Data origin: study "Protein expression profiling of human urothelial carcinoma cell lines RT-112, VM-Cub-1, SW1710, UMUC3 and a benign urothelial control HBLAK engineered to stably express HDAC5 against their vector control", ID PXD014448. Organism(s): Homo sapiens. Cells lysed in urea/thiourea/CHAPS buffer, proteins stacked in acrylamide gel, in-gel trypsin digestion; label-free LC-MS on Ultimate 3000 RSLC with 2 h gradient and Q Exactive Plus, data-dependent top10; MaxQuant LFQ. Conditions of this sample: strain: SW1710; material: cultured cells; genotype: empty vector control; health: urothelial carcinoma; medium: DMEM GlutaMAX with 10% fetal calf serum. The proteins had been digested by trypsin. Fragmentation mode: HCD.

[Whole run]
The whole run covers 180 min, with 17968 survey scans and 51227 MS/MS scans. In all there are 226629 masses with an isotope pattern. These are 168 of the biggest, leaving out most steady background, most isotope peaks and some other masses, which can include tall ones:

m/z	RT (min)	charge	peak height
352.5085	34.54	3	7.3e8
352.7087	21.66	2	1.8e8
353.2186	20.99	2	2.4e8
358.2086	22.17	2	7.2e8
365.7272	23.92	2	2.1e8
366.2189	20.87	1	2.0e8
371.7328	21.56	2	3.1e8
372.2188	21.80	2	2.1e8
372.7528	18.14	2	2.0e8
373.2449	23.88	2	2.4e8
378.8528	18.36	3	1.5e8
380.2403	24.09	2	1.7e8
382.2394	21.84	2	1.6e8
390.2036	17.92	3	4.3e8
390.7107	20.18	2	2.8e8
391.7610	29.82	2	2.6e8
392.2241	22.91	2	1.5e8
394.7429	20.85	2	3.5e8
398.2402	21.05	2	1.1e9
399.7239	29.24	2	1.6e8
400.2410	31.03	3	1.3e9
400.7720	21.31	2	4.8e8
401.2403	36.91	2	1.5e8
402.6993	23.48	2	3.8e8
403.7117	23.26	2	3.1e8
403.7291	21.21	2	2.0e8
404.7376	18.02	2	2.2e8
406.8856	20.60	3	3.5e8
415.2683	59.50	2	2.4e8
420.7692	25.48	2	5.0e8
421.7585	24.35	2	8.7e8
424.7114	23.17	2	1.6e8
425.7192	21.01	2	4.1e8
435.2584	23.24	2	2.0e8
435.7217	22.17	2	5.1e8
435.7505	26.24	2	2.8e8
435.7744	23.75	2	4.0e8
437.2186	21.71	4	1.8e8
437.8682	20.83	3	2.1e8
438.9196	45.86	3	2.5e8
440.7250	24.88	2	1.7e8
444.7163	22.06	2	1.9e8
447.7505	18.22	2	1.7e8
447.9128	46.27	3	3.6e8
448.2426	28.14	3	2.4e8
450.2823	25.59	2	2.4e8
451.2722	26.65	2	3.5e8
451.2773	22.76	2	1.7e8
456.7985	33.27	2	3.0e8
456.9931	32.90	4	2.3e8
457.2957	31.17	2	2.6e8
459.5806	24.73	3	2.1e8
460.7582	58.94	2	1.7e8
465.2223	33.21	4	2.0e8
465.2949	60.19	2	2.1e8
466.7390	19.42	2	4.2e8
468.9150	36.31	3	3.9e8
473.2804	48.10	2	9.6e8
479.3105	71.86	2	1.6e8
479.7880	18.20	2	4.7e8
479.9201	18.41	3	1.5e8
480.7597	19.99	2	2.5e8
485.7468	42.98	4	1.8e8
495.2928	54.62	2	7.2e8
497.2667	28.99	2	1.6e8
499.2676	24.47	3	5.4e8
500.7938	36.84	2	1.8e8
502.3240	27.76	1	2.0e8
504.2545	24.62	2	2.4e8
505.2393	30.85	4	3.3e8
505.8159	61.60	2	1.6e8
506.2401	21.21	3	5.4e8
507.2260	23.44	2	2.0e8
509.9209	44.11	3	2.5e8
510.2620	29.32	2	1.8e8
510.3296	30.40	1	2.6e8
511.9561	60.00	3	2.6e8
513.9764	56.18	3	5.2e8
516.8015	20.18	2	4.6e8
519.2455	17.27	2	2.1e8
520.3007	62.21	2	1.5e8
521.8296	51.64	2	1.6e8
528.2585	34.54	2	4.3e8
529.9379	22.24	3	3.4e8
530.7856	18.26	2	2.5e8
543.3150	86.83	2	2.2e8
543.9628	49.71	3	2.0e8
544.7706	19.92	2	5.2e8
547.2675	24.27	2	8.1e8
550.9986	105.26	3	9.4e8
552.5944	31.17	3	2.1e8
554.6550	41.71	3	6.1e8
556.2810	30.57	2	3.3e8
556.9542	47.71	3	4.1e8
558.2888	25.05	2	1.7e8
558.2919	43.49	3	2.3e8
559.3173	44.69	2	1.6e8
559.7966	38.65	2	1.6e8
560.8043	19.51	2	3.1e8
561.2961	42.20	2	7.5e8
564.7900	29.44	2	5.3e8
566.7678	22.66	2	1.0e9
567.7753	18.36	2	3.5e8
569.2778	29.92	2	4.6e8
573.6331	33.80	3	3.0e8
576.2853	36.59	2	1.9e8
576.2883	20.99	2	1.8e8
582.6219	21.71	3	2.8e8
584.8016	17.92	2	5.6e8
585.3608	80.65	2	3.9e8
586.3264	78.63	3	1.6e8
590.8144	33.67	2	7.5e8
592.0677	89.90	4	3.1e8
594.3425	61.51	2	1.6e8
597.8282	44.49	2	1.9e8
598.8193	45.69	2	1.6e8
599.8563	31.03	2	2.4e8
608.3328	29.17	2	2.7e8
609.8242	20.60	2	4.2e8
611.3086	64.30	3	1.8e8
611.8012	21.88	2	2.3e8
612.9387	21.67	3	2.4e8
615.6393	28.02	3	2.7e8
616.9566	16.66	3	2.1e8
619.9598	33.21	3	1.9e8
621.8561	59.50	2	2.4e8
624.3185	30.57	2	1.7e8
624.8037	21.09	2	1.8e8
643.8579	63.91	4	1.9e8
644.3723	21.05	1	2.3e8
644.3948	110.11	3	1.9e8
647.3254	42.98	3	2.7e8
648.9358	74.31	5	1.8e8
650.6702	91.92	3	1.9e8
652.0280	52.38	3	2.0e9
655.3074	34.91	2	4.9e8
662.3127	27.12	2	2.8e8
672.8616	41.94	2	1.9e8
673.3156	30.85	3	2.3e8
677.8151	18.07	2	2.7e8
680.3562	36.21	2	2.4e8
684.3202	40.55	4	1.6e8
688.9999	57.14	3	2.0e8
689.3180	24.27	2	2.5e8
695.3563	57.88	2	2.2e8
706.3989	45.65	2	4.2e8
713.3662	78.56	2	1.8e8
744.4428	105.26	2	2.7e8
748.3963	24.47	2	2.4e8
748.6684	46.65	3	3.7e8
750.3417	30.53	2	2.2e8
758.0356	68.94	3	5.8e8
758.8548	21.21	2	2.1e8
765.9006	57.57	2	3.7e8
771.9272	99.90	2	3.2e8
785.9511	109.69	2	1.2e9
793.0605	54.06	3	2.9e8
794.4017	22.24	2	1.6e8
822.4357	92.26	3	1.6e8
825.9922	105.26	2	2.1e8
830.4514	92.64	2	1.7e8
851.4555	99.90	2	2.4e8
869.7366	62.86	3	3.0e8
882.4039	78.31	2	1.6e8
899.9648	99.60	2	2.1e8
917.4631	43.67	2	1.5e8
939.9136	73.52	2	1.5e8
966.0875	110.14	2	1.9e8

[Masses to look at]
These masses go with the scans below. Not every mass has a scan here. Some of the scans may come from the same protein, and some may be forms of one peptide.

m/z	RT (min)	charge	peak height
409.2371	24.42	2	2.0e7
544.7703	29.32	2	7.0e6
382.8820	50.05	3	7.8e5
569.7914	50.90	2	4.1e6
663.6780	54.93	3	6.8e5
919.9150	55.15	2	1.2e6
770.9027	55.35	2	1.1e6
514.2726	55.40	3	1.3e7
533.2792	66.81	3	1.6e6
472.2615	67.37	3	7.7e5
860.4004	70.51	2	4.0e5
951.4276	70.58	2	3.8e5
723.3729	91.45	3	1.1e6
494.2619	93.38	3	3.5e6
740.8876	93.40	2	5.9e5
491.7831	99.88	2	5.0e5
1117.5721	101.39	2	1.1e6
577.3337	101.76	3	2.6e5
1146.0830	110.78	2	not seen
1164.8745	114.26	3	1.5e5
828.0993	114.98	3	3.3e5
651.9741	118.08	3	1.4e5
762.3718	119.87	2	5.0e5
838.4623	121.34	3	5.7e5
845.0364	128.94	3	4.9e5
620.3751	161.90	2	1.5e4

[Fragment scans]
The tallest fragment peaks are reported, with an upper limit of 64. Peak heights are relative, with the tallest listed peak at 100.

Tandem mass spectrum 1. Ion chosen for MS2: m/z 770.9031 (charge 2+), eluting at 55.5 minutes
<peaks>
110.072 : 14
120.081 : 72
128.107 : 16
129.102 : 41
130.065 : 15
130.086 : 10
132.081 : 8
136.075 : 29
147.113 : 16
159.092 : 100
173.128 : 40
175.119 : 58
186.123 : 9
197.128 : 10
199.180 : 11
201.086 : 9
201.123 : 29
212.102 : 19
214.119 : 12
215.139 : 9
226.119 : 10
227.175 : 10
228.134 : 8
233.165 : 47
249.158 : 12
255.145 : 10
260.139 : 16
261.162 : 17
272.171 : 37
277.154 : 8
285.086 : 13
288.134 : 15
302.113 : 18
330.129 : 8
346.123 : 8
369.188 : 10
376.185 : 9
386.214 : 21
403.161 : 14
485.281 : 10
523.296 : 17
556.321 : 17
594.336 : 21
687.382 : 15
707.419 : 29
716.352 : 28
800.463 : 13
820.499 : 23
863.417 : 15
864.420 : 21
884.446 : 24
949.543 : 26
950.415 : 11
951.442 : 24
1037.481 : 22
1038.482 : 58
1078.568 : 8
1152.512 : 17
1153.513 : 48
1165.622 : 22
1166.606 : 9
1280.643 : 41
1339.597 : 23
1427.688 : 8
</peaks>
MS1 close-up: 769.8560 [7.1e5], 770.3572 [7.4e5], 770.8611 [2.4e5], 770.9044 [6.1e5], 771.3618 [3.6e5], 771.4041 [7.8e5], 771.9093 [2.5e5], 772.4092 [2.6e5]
Fragment annotation: imm(F) = 120.081; imm(Y) = 136.075; y1 = 175.119; a2 = 233.165; b2 = 261.162; int(SEE) = 346.123; b3 = 376.185; y4 = 523.296; y5 = 594.336; y6 = 707.419; y7 = 820.499; y8 = 949.543; y10 = 1165.622; y11 = 1280.643
Call: IFDSEEILAGYKR [99%]
Protein: Asparagine--tRNA ligase, cytoplasmic (NARS1, O43776)
Probably co-isolated: VTWDSSFC[Carbamidomethyl]AVNPR, charge 2, m/z 769.86; its peaks: b2 = 201.123; y2 = 272.171; y3 = 386.214; y4 = 485.281; y5 = 556.321; y6 = 716.352; y7 = 863.417; y9 = 1037.481; y10 = 1152.512

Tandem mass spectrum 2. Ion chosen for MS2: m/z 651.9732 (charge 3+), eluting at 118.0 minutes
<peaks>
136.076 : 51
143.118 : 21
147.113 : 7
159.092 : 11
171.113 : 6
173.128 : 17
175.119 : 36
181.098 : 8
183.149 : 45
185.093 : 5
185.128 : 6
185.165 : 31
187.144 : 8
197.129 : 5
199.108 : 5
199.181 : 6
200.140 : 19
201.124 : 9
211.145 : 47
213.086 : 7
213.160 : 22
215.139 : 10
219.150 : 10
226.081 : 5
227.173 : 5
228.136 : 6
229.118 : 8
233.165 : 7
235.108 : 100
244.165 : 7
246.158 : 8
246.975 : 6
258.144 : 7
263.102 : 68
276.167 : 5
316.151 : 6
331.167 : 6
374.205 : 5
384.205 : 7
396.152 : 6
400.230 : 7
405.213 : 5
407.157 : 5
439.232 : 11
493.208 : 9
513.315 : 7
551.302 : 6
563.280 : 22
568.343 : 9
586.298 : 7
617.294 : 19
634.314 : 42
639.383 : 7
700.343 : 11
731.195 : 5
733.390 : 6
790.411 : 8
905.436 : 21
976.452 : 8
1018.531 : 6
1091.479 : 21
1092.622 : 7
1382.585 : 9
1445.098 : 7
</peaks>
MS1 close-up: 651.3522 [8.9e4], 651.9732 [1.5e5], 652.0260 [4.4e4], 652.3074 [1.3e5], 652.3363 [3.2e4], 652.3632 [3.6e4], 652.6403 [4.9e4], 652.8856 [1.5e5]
Fragment annotation: imm(Y) = 136.076; y1 = 175.119; a2 = 235.108; b2 = 263.102; y2 = 276.167; int(PLY) = 374.205; int(LYQ) = 405.213; int(YQD) = 407.157; y3 = 439.232; y4 = 586.298; int(PLYQD) = 617.294; y5 = 700.343; y7 = 976.452; y8 = 1091.479
Call: DFVPLYQDFENFYTR [99%]
Protein: Serine palmitoyltransferase 3 (SPTLC3, Q9NUV7)

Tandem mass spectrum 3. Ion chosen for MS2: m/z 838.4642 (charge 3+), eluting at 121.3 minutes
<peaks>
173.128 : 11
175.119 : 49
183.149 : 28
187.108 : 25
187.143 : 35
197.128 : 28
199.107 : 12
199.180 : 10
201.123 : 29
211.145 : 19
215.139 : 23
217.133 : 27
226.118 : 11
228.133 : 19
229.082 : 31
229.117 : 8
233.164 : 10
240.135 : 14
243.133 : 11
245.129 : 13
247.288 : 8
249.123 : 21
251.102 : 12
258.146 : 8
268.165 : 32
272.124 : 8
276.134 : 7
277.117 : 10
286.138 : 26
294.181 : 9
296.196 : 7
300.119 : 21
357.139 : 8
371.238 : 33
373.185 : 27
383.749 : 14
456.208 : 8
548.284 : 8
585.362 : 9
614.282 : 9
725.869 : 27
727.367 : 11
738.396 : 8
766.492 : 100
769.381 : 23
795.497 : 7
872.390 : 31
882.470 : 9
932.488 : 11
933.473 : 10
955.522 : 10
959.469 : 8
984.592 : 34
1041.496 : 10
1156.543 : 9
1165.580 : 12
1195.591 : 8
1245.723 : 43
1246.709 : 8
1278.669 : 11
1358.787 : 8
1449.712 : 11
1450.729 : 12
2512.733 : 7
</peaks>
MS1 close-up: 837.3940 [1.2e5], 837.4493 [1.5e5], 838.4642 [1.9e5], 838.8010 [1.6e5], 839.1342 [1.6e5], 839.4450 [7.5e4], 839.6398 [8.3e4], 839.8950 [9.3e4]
Fragment annotation: y1 = 175.119; b3 = 268.165; y3 = 371.238; int(PFQ) = 373.185; y6 2+ = 383.749; y6 = 766.492; y8 = 984.592; y10 = 1245.723; y11 = 1358.787
Call: GLPFQANAQDIINFFAPLK[Carbamidomethyl]PVR [40%]
Protein: G-rich sequence factor 1 (GRSF1, Q12849), if the peptide is right

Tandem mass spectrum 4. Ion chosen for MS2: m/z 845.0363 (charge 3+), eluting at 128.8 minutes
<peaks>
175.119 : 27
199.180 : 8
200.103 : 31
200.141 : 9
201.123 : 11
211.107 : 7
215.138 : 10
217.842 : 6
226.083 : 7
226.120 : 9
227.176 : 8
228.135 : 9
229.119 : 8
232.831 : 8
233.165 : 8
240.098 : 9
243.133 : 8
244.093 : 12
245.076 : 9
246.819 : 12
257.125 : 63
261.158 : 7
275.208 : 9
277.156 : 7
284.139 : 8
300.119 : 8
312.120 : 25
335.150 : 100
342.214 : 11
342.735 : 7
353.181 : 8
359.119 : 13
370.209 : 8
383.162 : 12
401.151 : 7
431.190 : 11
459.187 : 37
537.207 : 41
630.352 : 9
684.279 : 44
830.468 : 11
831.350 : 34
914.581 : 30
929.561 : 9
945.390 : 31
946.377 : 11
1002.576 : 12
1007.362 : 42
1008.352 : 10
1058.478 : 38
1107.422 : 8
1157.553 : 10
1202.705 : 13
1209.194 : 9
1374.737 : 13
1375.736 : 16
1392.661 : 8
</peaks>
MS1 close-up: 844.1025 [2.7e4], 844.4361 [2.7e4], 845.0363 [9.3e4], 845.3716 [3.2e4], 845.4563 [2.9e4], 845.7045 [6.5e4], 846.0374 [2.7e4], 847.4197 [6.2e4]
Fragment annotation: y1 = 175.119; b2 = 200.103; int(LN-CO) = 200.141; int(LN) = 228.135; b3-NH3 = 240.098; int(ED) = 245.076; b3 = 257.125; int(PW) = 284.139; y2 = 335.150; a4 = 342.214; b4-NH3 = 353.181; b4 = 370.209; y4 = 537.207; y5 = 684.279; y6 = 831.350; y7 = 945.390; y8 = 1058.478; y9 = 1157.553
Call: AQGLPWSC[Carbamidomethyl]TMEDVLNFFSDC[Carbamidomethyl]R [99%]
Protein: G-rich sequence factor 1 (GRSF1, Q12849)

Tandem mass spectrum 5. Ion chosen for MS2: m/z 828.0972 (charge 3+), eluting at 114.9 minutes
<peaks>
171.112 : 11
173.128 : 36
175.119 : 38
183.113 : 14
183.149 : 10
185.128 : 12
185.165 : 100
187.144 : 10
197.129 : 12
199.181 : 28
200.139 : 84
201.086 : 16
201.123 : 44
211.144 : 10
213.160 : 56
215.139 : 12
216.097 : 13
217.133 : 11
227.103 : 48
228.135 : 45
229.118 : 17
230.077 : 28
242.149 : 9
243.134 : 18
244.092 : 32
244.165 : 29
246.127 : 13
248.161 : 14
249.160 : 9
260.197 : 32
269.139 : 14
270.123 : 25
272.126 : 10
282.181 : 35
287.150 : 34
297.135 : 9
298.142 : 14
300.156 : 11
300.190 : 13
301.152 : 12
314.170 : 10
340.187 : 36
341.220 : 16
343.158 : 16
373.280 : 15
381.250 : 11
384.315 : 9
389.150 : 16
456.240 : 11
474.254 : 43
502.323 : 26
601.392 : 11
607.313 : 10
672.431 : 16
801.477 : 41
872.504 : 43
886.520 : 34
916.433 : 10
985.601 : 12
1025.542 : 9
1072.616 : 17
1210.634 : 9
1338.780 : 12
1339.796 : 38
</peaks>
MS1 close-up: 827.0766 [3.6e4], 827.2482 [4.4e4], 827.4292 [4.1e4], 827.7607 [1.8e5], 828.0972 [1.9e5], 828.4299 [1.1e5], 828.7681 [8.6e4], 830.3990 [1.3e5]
Fragment annotation: a2 = 185.165; y3 2+ = 187.144; b2 = 213.160; y2 = 260.197; int(AEA) = 272.126; b3-H2O = 282.181; int(EAV) = 300.156; b3 = 300.190; int(SVN) = 301.152; int(LAE) = 314.170; int(VNE) = 343.158; y3 = 373.280; b4-H2O = 381.250; int(C[Carbamidomethyl]LD) = 389.150; y4 = 502.323; y5 = 601.392; y6 = 672.431; y7 = 801.477; y8 = 872.504; y9 = 985.601; y10 = 1072.616
Call: LVSVNEYC[Carbamidomethyl]LDNTSLAEAVEILK via the M+2 peak [95%]
Protein: InaD-like protein (PATJ, Q8NI35)

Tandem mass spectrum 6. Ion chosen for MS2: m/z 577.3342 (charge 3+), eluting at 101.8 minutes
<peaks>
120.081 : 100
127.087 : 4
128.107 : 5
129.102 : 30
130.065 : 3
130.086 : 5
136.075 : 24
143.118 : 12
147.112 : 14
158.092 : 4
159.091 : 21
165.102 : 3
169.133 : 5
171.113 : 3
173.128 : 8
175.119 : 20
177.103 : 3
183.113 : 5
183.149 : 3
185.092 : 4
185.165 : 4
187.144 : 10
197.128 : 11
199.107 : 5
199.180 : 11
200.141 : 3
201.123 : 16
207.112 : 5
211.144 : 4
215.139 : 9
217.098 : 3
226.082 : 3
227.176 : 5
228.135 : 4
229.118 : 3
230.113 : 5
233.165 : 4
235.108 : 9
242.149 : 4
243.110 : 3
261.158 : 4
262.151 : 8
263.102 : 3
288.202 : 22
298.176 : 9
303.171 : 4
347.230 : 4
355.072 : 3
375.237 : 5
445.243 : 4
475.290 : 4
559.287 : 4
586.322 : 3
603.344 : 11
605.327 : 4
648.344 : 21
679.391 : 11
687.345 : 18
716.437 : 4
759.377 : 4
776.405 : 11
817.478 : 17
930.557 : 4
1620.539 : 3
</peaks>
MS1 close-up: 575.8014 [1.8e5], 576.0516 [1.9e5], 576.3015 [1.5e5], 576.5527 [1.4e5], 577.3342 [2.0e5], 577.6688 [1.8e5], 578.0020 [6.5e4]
Fragment annotation: imm(F) = 120.081; y1-H2O = 129.102; y1-NH3 = 130.086; y1 = 147.112; b2 = 185.092; b3 = 298.176; y3 = 347.230; b4 = 445.243; y4 = 475.290; b5 = 559.287; y5-NH3 = 586.322; y5 = 603.344; b6 = 687.345; y6 = 716.437; y7 = 817.478; y8 = 930.557
Call: SPLFNQILTLQQSIK [99%]
Protein: InaD-like protein (PATJ, Q8NI35)

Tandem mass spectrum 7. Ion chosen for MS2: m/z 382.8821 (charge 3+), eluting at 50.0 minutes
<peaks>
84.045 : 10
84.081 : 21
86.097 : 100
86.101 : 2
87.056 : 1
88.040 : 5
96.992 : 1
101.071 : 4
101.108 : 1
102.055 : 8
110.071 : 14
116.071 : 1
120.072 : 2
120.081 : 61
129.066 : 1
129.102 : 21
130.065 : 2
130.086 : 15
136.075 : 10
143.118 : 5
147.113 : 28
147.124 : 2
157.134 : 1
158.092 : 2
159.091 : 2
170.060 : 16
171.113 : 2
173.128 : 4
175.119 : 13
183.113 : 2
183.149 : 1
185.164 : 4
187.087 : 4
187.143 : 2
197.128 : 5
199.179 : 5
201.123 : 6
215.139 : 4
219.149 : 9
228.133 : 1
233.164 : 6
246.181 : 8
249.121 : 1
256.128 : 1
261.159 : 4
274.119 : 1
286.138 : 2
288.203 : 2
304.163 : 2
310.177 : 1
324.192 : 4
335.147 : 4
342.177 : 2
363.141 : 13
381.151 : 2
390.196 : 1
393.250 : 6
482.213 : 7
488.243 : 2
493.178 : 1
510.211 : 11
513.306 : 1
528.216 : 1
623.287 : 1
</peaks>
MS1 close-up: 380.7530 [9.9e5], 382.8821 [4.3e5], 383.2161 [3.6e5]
Fragment annotation: imm(E-H2O) = 84.045; imm(K-NH3) = 84.081; imm(L/I) = 86.097; imm(N) = 87.056; imm(K) = 101.108; a1 = 102.055; imm(H) = 110.071; imm(F) = 120.081; y1-H2O = 129.102; y1-NH3 = 130.086; y1 = 147.113; y3 2+ = 197.128; int(FL-CO) = 233.164; y2 = 246.181; int(FL) = 261.159; b3-H2O = 363.141; b3 = 381.151; y3 = 393.250; b4-H2O = 510.211; b4 = 528.216; b5-H2O = 623.287
Call: ENHFLIFVK [95%]
Protein: Schlafen family member 5 (SLFN5, Q08AF3)

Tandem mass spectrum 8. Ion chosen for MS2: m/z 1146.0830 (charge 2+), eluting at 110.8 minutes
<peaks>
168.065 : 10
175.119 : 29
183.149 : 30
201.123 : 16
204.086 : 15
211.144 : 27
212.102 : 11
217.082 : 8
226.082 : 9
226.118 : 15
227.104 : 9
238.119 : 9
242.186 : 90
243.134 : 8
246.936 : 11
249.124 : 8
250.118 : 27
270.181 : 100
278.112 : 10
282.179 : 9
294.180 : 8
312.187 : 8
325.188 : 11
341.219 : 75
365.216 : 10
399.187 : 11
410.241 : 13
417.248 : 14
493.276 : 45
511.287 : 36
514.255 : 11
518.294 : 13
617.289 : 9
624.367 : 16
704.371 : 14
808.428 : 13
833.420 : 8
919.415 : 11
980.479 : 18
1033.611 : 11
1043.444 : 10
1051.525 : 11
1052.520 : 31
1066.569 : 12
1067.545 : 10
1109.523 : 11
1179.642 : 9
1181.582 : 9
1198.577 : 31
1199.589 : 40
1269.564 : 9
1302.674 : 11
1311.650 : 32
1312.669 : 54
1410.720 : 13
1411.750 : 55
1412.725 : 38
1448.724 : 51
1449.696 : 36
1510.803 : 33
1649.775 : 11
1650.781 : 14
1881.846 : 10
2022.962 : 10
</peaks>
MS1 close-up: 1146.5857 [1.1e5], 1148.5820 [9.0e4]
Fragment annotation: int(LS) = 201.123; int(NP) = 212.102; int(PE) = 227.104; a2 = 242.186; int(EL) = 243.134; b2 = 270.181; b3 = 341.219; b4-H2O = 410.241; y4 = 417.248; b5-H2O = 511.287; y5 = 518.294; b6-H2O = 624.367; y6 = 704.371; y7 = 833.420; b10-H2O = 1051.525; b10-NH3 = 1052.520; y9 = 1109.523; b12-NH3 = 1312.669; y12 = 1448.724; y14 = 1649.775; y14 iso1 = 1650.781
Call: [Carbamidomethyl]-IVASTLSNPELFEEWTGNVK [40%]
Protein: Aspartate aminotransferase, cytoplasmic (GOT1, P17174), if the peptide is right

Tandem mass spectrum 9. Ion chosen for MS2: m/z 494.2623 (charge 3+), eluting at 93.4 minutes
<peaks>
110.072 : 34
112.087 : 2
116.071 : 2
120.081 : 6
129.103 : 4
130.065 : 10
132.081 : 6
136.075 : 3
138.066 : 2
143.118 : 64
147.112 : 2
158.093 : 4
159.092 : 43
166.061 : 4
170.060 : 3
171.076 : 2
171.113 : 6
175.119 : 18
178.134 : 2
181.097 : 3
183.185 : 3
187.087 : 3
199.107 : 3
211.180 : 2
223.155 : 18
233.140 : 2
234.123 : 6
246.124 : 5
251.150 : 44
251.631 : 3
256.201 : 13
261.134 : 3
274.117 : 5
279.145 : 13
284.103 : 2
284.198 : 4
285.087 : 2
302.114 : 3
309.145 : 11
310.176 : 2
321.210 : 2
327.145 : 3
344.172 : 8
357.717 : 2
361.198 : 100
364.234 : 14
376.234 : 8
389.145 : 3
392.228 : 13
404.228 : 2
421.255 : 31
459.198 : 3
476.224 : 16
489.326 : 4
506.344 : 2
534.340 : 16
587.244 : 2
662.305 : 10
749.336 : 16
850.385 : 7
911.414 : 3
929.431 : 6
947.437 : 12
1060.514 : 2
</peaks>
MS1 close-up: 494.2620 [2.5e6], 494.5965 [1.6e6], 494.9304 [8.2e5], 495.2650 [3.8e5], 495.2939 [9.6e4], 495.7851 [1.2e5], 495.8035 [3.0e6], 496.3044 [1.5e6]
Fragment annotation: imm(H) = 110.072; imm(R-NH3) = 112.087; a1 = 143.118; y1-NH3 = 158.093; imm(W) = 159.092; b1 = 171.113; y1 = 175.119; int(PT-H2O) = 181.097; int(PT) = 199.107; int(LH-CO) = 223.155; int(SW-CO) = 246.124; int(LH) = 251.150; a2 = 256.201; int(SW) = 274.117; b2 = 284.198; int(WD) = 302.114; y2-NH3 = 344.172; b6-H2O 2+ = 357.717; y2 = 361.198; int(LHL) = 364.234; int(SWD) = 389.145; b3 = 421.255; y3-NH3 = 459.198; y3 = 476.224; a4 = 506.344; b4 = 534.340; int(PTSWD) = 587.244; y4 = 662.305; y5 = 749.336; y6 = 850.385; y7-H2O = 929.431; y7 = 947.437; y8 = 1060.514
Call: [Carbamidomethyl]-ILHLPTSWDWR [85%]
Protein: Dipeptidyl peptidase 1 (CTSC, P53634)

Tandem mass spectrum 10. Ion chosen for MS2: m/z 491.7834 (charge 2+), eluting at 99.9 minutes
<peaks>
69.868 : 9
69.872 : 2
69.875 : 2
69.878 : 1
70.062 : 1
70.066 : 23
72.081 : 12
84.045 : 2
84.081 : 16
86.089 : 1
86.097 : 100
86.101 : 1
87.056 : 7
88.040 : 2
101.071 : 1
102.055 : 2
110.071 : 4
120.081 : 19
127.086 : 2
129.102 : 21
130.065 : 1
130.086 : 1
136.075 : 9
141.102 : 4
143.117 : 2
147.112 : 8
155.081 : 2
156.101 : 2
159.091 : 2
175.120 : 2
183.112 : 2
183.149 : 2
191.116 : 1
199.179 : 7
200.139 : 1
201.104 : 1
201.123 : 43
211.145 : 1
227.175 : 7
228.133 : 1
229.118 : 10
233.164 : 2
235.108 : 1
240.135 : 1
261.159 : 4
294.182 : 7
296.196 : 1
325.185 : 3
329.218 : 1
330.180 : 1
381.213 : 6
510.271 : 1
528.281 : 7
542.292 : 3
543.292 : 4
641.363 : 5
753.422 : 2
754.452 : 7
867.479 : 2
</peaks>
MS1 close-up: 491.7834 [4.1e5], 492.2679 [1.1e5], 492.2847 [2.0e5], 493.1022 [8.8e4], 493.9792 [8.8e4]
Fragment annotation: imm(K-NH3) = 84.081; imm(L/I) = 86.097; a1 = 88.040; imm(F) = 120.081; y1-H2O = 129.102; y1-NH3 = 130.086; y1 = 147.112; int(II-CO) = 199.179; a2 = 201.123; int(II) = 227.175; b2 = 229.118; int(LF-CO) = 233.164; int(FS) = 235.108; int(LF) = 261.159; y2 = 294.182; y3 = 381.213; y4-H2O = 510.271; y4 = 528.281; y5 = 641.363; y6 = 754.452
Call: DIILFSFK [99%]
Protein: Intermembrane lipid transfer protein VPS13C (VPS13C, Q709C8)

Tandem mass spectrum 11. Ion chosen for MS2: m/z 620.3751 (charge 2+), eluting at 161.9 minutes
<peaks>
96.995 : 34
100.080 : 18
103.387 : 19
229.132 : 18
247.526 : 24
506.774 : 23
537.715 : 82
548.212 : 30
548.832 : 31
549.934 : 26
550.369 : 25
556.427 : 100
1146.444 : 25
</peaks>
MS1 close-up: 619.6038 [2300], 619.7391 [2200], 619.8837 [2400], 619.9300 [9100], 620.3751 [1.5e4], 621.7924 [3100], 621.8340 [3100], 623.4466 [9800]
Fragment annotation: y4 = 550.369
Call: DIILFSFKKK via the M+1 peak [55%]
Protein: Intermembrane lipid transfer protein VPS13C (VPS13C, Q709C8), if the peptide is right

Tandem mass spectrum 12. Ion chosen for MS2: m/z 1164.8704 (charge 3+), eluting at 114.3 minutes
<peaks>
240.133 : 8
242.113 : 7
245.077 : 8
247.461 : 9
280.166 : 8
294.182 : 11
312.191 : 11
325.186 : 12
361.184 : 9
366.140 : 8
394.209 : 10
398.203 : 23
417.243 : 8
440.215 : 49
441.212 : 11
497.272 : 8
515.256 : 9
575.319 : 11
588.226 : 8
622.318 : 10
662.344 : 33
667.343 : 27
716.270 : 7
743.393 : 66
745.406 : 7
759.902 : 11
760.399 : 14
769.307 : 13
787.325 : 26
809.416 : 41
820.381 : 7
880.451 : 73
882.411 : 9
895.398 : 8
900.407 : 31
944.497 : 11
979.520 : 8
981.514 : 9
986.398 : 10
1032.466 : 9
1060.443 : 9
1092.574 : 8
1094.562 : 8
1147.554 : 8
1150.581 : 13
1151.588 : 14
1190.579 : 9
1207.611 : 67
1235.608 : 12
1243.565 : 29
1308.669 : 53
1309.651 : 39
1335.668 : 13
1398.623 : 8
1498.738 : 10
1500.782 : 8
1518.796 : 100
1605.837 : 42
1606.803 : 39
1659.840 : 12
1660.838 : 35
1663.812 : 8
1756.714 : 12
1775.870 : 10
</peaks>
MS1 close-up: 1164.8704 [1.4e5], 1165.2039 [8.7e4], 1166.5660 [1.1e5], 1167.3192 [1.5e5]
Fragment annotation: none
Call: no reliable match

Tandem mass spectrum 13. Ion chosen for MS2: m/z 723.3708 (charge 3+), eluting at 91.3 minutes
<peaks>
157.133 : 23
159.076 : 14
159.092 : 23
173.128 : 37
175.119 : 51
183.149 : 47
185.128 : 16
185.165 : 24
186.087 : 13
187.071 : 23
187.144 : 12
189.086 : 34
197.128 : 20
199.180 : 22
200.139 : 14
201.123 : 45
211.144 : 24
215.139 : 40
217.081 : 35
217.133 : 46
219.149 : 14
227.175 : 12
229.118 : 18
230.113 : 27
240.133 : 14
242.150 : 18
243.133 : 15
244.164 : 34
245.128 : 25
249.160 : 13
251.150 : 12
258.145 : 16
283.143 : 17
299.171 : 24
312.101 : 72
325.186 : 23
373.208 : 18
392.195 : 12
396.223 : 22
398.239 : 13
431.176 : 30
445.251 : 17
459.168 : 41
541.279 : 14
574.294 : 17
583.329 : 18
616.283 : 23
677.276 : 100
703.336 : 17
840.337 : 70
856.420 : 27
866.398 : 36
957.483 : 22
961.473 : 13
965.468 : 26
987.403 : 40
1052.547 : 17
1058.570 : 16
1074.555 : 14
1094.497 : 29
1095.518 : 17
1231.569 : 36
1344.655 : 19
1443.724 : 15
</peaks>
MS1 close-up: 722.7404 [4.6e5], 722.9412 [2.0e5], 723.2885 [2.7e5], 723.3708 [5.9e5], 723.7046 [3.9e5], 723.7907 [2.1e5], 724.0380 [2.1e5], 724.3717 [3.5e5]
Fragment annotation: y1 = 175.119; a2 = 189.086; b2 = 217.081; int(LNA) = 299.171; int(PLN) = 325.186; int(PLNA) = 396.223; int(NAIV) = 398.239; y5 = 445.251; y6 = 574.294; y11 2+ = 616.283; y7 = 703.336; y8 = 866.398; y9 = 965.468; y11 = 1231.569; y12 = 1344.655; y13 = 1443.724
Call: DTPLNAIVIHEVYEEGAAAR [99%]
Protein: InaD-like protein (PATJ, Q8NI35)

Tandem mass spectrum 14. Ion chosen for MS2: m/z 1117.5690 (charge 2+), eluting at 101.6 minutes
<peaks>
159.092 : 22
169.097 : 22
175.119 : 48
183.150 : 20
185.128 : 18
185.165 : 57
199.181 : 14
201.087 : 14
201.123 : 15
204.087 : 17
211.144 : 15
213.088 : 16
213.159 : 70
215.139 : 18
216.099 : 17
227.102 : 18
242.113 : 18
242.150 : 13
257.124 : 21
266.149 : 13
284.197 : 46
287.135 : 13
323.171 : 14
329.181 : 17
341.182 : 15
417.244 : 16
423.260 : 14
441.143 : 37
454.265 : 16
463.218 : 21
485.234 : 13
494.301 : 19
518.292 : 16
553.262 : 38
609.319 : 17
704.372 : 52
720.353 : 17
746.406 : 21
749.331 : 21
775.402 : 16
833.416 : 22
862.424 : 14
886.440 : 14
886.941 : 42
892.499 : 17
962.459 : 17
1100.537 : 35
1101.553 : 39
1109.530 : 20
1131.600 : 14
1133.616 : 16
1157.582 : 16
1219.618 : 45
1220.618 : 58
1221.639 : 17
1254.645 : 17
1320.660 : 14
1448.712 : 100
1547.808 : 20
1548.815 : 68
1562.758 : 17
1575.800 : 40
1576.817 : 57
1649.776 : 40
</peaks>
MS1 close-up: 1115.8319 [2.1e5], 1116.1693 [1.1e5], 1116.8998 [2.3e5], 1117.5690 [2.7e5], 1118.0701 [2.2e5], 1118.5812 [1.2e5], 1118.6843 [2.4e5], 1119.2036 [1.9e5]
Fragment annotation: imm(W) = 159.092; a2 = 185.165; b2 = 213.159; b3 = 284.197; y4 = 417.244; b5-H2O = 454.265; y5 = 518.292; y6 = 704.372; y7 = 833.416; y8 = 962.459; y9 = 1109.530; y12 = 1448.712; y13 = 1562.758; y14 = 1649.776
Call: IVASTLSNPELFEEWTGNVK [99%]
Protein: Aspartate aminotransferase, cytoplasmic (GOT1, P17174)

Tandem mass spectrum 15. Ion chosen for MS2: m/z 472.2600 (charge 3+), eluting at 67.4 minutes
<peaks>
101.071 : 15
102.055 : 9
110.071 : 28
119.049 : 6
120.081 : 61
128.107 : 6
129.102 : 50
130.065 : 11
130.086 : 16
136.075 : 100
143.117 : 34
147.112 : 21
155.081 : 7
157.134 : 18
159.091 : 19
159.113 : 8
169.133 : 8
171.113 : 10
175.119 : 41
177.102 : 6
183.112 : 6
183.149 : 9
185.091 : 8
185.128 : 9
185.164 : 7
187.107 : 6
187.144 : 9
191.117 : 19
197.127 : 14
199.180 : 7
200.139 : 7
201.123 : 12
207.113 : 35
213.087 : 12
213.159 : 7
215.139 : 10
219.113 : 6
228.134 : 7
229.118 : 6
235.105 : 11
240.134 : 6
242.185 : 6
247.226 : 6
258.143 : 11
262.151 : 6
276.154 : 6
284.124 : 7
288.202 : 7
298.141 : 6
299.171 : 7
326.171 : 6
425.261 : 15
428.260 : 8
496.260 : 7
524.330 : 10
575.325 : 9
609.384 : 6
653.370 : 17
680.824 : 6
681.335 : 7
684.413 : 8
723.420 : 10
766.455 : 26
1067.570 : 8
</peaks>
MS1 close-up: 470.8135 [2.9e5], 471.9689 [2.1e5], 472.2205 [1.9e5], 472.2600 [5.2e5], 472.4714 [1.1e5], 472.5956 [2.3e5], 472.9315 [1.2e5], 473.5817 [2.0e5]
Fragment annotation: imm(E) = 102.055; imm(H) = 110.071; imm(Y) = 136.075; y1 = 175.119; a2 = 207.113; b2 = 235.105; y2 = 288.202; y3 = 425.261; y4 = 524.330; y5 = 653.370; y6 = 766.455; y9 = 1067.570
Call: YAIDSVLEVHIR [99%]
Protein: Intermembrane lipid transfer protein VPS13C (VPS13C, Q709C8)

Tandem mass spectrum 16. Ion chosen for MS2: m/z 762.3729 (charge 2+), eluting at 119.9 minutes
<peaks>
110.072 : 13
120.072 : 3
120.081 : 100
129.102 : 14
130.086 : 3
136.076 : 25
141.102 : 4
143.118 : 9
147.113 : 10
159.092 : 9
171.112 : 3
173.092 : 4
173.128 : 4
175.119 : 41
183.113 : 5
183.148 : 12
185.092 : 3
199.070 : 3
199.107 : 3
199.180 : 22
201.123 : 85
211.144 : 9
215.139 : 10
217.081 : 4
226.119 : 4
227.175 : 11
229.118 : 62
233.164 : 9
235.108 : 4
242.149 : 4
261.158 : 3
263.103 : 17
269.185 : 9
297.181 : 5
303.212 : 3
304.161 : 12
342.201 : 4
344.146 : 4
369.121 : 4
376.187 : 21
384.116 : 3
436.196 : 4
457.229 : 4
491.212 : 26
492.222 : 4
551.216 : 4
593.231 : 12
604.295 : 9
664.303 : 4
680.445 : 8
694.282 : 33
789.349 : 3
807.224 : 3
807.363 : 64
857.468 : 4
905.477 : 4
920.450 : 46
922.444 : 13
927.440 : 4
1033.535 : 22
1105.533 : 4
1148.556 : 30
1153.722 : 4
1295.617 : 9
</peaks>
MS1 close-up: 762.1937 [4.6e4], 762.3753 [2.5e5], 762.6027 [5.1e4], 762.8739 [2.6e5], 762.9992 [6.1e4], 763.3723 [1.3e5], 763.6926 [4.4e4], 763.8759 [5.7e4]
Fragment annotation: imm(F) = 120.081; y1 = 175.119; int(LI-CO) = 199.180; a2 = 201.123; int(LT) = 215.139; int(LI) = 227.175; b2 = 229.118; int(LF-CO) = 233.164; int(FD-CO) = 235.108; int(LF) = 261.158; int(FD) = 263.103; y2 = 304.161; int(DLI) = 342.201; b3 = 376.187; b4 = 491.212; y4 = 593.231; b5 = 604.295; y5 = 694.282; y6-H2O = 789.349; y6 = 807.363; y7 = 920.450; y8 = 1033.535; y9 = 1148.556; y10 = 1295.617
Call: DLFDLILTC[Carbamidomethyl]EER [99%]
Protein: RNA polymerase II subunit A C-terminal domain phosphatase SSU72 (SSU72, Q9NP77)

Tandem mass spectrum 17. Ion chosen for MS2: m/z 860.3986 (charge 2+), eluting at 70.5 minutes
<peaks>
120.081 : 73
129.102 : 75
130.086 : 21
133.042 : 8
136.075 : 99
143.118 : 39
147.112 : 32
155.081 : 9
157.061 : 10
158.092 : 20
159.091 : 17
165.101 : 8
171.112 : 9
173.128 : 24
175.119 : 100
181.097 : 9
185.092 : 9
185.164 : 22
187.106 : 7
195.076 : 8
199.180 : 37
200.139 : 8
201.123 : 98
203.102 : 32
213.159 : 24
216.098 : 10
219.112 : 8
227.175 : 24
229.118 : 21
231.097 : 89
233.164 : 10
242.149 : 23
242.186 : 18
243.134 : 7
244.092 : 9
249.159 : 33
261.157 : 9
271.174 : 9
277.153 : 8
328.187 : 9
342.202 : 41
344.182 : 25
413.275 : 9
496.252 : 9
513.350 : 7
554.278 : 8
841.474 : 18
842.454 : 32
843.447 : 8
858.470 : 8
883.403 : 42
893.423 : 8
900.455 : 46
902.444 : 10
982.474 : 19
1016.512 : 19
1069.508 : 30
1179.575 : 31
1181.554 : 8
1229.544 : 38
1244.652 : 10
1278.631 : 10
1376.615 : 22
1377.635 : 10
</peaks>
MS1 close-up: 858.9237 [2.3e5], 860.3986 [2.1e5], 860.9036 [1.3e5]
Fragment annotation: imm(F) = 120.081; imm(C(cam)) = 133.042; imm(Y) = 136.075; y1-NH3 = 158.092; y1 = 175.119; a2 = 203.102; b2 = 231.097; b3 = 344.182; y4 = 496.252; y7 = 883.403; y8 = 982.474; y9 = 1069.508; y10 = 1229.544; y11 = 1376.615
Call: TELFC[Carbamidomethyl]SVNC[Carbamidomethyl]LSAYR [99%]
Protein: Zinc finger MYM-type protein 4 (ZMYM4, Q5VZL5)

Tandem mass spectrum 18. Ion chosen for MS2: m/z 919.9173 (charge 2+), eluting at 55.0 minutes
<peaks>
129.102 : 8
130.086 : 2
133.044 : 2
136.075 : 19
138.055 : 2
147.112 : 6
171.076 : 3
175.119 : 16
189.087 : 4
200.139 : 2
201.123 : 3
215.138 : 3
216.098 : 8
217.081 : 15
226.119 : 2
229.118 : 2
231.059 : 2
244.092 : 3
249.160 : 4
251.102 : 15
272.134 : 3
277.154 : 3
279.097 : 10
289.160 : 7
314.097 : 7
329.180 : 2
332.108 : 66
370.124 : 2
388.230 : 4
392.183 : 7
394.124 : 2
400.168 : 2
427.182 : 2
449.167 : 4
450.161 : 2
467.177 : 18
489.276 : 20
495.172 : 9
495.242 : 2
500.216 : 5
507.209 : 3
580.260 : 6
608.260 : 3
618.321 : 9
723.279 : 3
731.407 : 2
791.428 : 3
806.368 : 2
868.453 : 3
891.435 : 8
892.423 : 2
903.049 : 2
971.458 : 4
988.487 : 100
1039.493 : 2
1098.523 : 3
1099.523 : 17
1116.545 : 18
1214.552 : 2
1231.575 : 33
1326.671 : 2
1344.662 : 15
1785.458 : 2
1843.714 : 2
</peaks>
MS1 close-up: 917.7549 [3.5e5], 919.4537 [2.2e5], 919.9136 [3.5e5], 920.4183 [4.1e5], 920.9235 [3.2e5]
Fragment annotation: imm(C(cam)) = 133.044; imm(Y) = 136.075; y1 = 175.119; a2 = 189.087; int(TV) = 201.123; int(DQ-CO) = 216.098; b2 = 217.081; int(QP) = 226.119; int(LD) = 229.118; int(DD) = 231.059; int(DQ) = 244.092; int(YL-CO) = 249.160; int(DY-CO) = 251.102; y2-NH3 = 272.134; int(YL) = 277.154; int(DY) = 279.097; y2 = 289.160; b3-H2O = 314.097; b3 = 332.108; y3 = 388.230; int(DYL) = 392.183; int(DDY) = 394.124; a4 = 467.177; y4 = 489.276; b4 = 495.172; int(PC[Carbamidomethyl]LE) = 500.216; int(DDYL) = 507.209; a5 = 580.260; b5 = 608.260; y5 = 618.321; b6 = 723.279; y6 = 731.407; y7 = 891.435; y8-NH3 = 971.458; y8 = 988.487; y9-NH3 = 1099.523; y9 = 1116.545; y10-NH3 = 1214.552; y10 = 1231.575; y11 = 1344.662
Call: TDDYLDQPC[Carbamidomethyl]LETVNR [99%]
Protein: Rab GDP dissociation inhibitor alpha (GDI1, P31150)

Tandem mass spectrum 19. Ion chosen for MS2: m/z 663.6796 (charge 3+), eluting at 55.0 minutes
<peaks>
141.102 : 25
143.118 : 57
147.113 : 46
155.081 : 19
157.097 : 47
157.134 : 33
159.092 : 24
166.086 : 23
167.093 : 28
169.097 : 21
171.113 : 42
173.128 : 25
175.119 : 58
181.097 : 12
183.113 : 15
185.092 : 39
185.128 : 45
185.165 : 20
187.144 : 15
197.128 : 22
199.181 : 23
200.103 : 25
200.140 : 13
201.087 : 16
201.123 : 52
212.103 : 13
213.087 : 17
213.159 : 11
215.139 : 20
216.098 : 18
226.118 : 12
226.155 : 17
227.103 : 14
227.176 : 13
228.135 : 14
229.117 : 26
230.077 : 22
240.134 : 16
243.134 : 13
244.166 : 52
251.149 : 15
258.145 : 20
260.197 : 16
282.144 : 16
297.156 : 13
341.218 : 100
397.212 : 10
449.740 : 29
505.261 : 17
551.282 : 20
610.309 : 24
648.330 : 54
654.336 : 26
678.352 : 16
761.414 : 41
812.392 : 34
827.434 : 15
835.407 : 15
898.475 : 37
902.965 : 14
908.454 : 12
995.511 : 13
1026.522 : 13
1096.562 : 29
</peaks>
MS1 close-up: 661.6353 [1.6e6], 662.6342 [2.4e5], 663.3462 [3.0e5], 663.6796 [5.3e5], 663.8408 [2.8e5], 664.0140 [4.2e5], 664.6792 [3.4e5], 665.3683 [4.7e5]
Fragment annotation: y1 = 147.113; a2 = 157.097; y3 2+ = 171.113; b2 = 185.092; int(AGS) = 216.098; int(PAG) = 226.118; y2-H2O = 226.155; a3 = 228.135; int(GSI-H2O) = 240.134; y2 = 244.166; int(GSI) = 258.145; y3 = 341.218; y7 = 827.434; y16 2+ = 902.965
Call: SPAGSIVH[Carbamidomethyl]ELNPNFQPPK [30%]
Protein: Asparagine--tRNA ligase, cytoplasmic (NARS1, O43776), if the peptide is right

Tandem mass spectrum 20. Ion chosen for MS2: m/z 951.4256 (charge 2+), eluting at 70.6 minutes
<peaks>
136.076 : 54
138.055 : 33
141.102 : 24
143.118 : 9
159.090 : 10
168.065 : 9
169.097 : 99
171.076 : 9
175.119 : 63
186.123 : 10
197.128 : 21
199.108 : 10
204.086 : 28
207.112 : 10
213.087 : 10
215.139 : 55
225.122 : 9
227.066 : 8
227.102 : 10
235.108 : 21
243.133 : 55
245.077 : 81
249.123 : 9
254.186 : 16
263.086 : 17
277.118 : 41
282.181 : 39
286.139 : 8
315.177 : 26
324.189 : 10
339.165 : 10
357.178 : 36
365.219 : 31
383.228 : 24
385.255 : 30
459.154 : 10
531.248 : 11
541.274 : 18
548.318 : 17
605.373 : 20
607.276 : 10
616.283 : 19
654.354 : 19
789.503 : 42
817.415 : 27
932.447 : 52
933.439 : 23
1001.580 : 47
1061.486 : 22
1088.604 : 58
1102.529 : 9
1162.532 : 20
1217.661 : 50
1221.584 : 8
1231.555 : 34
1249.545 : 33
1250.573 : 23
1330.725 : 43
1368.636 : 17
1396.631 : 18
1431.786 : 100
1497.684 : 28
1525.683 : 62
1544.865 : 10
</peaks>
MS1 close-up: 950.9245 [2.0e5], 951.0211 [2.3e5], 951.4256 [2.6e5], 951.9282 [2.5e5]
Fragment annotation: imm(Y) = 136.076; y2-H2O = 245.077; y2 = 263.086; b3 = 315.177; b9 2+ = 531.248; b5 = 541.274; b11-H2O 2+ = 616.283; b6 = 654.354; b7 = 817.415; b8 = 932.447; b9 = 1061.486; b10 = 1162.532; b11-H2O = 1231.555; a12 = 1368.636; b12 = 1396.631; a13 = 1497.684; b13 = 1525.683
Call: SARPELYDETSFELED via the M+1 peak [99%]
Protein: Serine palmitoyltransferase 3 (SPTLC3, Q9NUV7)

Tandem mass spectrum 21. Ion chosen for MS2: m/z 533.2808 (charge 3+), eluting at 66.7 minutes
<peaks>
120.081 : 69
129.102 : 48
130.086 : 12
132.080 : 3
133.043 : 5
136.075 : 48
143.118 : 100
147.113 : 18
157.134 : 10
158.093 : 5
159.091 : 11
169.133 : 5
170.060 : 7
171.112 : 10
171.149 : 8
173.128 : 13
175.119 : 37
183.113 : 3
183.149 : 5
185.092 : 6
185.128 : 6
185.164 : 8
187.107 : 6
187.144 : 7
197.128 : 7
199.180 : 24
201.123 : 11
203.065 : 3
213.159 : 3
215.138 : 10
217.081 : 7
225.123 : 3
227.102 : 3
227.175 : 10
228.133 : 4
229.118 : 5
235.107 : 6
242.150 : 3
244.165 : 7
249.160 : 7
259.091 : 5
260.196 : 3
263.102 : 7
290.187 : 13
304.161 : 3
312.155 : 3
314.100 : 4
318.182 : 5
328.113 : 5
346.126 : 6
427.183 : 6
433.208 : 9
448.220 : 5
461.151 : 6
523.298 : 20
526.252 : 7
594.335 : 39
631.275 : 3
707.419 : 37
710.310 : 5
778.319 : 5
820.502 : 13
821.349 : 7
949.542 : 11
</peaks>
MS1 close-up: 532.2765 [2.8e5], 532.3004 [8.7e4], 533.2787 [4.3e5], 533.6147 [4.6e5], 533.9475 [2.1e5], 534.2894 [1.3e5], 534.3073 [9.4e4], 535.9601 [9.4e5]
Against scan 1, the neutral mass is about 57.03 Da heavier. Recurring here: scan 1's y1, y4, y5, y6, y7 and y8. Moved by the same mass: that scan's b2 to 318.182, b3 to 433.208.
Fragment annotation: imm(F) = 120.081; imm(Y) = 136.075; a1 = 143.118; int(LA-CO) = 157.134; y1-NH3 = 158.093; b1 = 171.112; y1 = 175.119; int(LA) = 185.128; int(IL-CO) = 199.180; int(DS) = 203.065; int(SE) = 217.081; int(IL) = 227.175; int(FD-CO) = 235.107; int(LAG) = 242.150; int(EE) = 259.091; int(FD) = 263.102; a2 = 290.187; b2 = 318.182; int(SEE-H2O) = 328.113; int(SEE) = 346.126; b3 = 433.208; int(DSEE) = 461.151; y4 = 523.298; y5 = 594.335; b5-H2O = 631.275; y6 = 707.419; b6 = 778.319; y7 = 820.502; y8 = 949.542
Call: [Carbamidomethyl]-IFDSEEILAGYKR [90%]
Protein: Asparagine--tRNA ligase, cytoplasmic (NARS1, O43776)

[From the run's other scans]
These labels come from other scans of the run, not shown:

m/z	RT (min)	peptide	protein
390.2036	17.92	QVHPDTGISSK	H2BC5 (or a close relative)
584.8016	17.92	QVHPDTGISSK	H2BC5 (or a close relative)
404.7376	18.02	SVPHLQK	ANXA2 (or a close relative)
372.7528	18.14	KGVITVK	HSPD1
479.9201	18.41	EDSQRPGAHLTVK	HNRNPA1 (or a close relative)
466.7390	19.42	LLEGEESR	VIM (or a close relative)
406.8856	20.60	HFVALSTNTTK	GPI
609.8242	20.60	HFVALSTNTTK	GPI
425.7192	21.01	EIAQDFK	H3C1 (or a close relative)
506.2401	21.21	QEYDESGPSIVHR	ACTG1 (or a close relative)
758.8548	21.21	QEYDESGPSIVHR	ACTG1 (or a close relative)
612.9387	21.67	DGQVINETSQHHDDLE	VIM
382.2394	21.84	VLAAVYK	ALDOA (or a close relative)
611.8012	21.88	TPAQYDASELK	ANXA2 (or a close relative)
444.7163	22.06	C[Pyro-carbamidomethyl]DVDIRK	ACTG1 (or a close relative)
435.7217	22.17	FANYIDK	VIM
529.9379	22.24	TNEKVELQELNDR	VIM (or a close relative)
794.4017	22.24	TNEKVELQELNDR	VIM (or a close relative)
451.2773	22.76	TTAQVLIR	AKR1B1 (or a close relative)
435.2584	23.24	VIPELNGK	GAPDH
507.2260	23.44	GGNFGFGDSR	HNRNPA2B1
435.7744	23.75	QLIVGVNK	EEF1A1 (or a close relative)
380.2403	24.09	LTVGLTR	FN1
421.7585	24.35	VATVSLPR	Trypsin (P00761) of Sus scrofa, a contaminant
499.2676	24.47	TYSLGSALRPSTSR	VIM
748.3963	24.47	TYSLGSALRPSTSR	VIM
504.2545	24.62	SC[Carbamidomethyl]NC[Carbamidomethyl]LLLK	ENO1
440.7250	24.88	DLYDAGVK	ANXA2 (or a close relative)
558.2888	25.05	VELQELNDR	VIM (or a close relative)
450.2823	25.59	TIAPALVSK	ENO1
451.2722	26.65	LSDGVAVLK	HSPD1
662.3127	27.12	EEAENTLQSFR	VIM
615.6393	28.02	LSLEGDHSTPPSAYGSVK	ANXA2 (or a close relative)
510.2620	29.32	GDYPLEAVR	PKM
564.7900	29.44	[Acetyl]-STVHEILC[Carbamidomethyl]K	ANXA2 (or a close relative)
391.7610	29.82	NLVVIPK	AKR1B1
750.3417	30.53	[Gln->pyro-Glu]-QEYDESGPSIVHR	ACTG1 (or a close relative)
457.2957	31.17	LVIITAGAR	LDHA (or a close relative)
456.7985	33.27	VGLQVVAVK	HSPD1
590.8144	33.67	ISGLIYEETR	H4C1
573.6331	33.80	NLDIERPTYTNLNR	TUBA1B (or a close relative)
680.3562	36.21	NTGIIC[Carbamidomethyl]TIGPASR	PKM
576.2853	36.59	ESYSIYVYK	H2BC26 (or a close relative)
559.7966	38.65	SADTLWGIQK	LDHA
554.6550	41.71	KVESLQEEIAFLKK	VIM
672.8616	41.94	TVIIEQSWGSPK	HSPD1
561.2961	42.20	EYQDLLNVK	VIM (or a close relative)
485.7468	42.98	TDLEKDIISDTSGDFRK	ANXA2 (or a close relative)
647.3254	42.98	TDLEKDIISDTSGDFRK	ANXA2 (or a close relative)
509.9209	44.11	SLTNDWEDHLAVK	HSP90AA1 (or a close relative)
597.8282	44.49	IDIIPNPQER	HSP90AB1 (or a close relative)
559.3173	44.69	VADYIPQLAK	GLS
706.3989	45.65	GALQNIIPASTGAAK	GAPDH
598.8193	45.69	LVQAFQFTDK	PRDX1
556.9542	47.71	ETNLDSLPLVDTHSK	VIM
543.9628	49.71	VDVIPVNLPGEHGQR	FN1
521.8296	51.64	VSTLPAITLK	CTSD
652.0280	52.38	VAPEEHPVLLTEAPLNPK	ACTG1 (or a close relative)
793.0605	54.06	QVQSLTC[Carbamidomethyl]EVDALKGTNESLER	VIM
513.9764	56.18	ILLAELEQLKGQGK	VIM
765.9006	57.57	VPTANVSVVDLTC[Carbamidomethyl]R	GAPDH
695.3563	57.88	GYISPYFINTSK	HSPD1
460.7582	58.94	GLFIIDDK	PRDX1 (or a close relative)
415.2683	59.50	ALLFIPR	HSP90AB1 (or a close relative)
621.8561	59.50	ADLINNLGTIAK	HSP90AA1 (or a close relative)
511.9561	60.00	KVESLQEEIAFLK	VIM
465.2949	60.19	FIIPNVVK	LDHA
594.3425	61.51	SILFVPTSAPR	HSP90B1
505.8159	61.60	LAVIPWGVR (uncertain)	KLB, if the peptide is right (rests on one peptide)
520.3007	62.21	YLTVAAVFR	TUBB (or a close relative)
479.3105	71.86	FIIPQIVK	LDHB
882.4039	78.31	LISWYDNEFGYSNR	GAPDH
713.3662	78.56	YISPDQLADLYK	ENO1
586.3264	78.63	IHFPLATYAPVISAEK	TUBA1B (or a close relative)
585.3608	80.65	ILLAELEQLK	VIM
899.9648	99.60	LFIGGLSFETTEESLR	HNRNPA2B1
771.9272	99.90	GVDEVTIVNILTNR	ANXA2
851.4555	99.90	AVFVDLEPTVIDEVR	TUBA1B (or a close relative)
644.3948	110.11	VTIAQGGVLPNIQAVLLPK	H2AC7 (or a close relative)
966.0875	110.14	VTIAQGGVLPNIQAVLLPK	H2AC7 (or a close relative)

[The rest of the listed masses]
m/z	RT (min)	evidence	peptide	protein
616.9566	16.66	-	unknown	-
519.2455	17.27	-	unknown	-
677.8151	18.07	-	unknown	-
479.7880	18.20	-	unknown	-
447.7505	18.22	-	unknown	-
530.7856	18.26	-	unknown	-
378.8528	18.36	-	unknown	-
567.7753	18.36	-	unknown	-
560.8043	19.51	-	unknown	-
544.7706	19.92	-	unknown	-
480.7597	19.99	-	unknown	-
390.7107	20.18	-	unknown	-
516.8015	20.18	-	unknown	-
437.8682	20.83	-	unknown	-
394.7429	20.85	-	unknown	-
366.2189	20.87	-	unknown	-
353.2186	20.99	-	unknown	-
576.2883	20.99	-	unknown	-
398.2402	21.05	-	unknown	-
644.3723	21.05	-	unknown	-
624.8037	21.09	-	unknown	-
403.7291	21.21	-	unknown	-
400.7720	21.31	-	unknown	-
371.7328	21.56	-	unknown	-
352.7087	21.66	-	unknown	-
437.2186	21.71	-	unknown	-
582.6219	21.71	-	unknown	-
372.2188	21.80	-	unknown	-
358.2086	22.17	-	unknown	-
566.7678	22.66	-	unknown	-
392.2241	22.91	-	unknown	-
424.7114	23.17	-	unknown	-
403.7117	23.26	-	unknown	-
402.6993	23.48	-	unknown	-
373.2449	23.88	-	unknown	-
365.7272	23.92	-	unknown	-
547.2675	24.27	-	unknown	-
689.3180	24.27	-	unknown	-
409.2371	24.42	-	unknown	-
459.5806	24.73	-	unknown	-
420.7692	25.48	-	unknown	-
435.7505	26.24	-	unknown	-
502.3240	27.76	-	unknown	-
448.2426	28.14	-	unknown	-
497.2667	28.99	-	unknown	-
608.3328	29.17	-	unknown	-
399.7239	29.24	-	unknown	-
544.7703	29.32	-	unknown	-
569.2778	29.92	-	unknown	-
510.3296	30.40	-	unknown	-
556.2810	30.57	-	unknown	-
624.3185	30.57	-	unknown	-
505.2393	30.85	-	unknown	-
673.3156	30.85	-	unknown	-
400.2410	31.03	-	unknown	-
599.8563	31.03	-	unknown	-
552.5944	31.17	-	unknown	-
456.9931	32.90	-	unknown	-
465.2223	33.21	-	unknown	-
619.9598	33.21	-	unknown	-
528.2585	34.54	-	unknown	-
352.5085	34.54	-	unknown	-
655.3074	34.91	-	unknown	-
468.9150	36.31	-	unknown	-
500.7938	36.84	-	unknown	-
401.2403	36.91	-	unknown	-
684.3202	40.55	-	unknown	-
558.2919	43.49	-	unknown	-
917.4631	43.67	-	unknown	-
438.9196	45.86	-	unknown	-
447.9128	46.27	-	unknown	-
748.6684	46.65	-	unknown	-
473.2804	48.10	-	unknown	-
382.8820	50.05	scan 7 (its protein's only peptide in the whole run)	ENHFLIFVK	SLFN5 (rests on one peptide)
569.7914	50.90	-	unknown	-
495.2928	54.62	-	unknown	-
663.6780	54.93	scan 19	SPAGSIVH[Carbamidomethyl]ELNPNFQPPK (only a guess)	NARS1, if the peptide is right
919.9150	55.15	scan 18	TDDYLDQPC[Carbamidomethyl]LETVNR	GDI1
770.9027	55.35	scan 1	IFDSEEILAGYKR	NARS1
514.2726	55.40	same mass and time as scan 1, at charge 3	IFDSEEILAGYKR	NARS1
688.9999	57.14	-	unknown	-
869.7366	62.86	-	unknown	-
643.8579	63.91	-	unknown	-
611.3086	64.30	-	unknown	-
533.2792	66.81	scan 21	[Carbamidomethyl]-IFDSEEILAGYKR	NARS1
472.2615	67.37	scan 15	YAIDSVLEVHIR	VPS13C
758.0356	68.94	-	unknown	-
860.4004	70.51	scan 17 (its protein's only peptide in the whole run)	TELFC[Carbamidomethyl]SVNC[Carbamidomethyl]LSAYR	ZMYM4 (rests on one peptide)
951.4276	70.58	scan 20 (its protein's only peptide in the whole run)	SARPELYDETSFELED via the M+1 peak	SPTLC3 (rests on one peptide)
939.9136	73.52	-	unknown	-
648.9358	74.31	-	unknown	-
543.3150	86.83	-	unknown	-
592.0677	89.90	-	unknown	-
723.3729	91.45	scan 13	DTPLNAIVIHEVYEEGAAAR	PATJ
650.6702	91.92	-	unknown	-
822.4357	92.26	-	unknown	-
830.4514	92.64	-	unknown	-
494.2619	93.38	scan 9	[Carbamidomethyl]-ILHLPTSWDWR	CTSC
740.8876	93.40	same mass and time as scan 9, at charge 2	[Carbamidomethyl]-ILHLPTSWDWR	CTSC
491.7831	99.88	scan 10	DIILFSFK	VPS13C
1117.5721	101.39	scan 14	IVASTLSNPELFEEWTGNVK	GOT1
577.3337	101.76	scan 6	SPLFNQILTLQQSIK	PATJ
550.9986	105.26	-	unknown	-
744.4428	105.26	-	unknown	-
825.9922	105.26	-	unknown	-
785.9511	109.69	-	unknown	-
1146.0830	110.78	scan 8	[Carbamidomethyl]-IVASTLSNPELFEEWTGNVK (only a guess)	GOT1, if the peptide is right
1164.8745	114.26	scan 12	unknown	-
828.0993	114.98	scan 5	LVSVNEYC[Carbamidomethyl]LDNTSLAEAVEILK via the M+2 peak	PATJ
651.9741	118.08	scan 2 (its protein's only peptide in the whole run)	DFVPLYQDFENFYTR	SPTLC3 (rests on one peptide)
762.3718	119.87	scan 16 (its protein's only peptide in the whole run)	DLFDLILTC[Carbamidomethyl]EER	SSU72 (rests on one peptide)
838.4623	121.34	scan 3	GLPFQANAQDIINFFAPLK[Carbamidomethyl]PVR (only a guess)	GRSF1, if the peptide is right
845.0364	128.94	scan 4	AQGLPWSC[Carbamidomethyl]TMEDVLNFFSDC[Carbamidomethyl]R	GRSF1
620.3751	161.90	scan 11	DIILFSFKKK via the M+1 peak (uncertain)	VPS13C, if the peptide is right

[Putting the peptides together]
- Scans 2 and 20: 2 peptides of Serine palmitoyltransferase 3 (SPTLC3, Q9NUV7). These scans cover residues 102-116 and 537-552 of its 552 residues.
- Scans 5, 6 and 13: 3 peptides of InaD-like protein (PATJ, Q8NI35). These scans cover residues 44-58, 737-758 and 1456-1475 of its 1801 residues.
- Scans 10 and 15: 2 peptides of Intermembrane lipid transfer protein VPS13C (VPS13C, Q709C8). These scans cover residues 376-387 and 2799-2806 of its 3753 residues. Scan 11 may belong here too.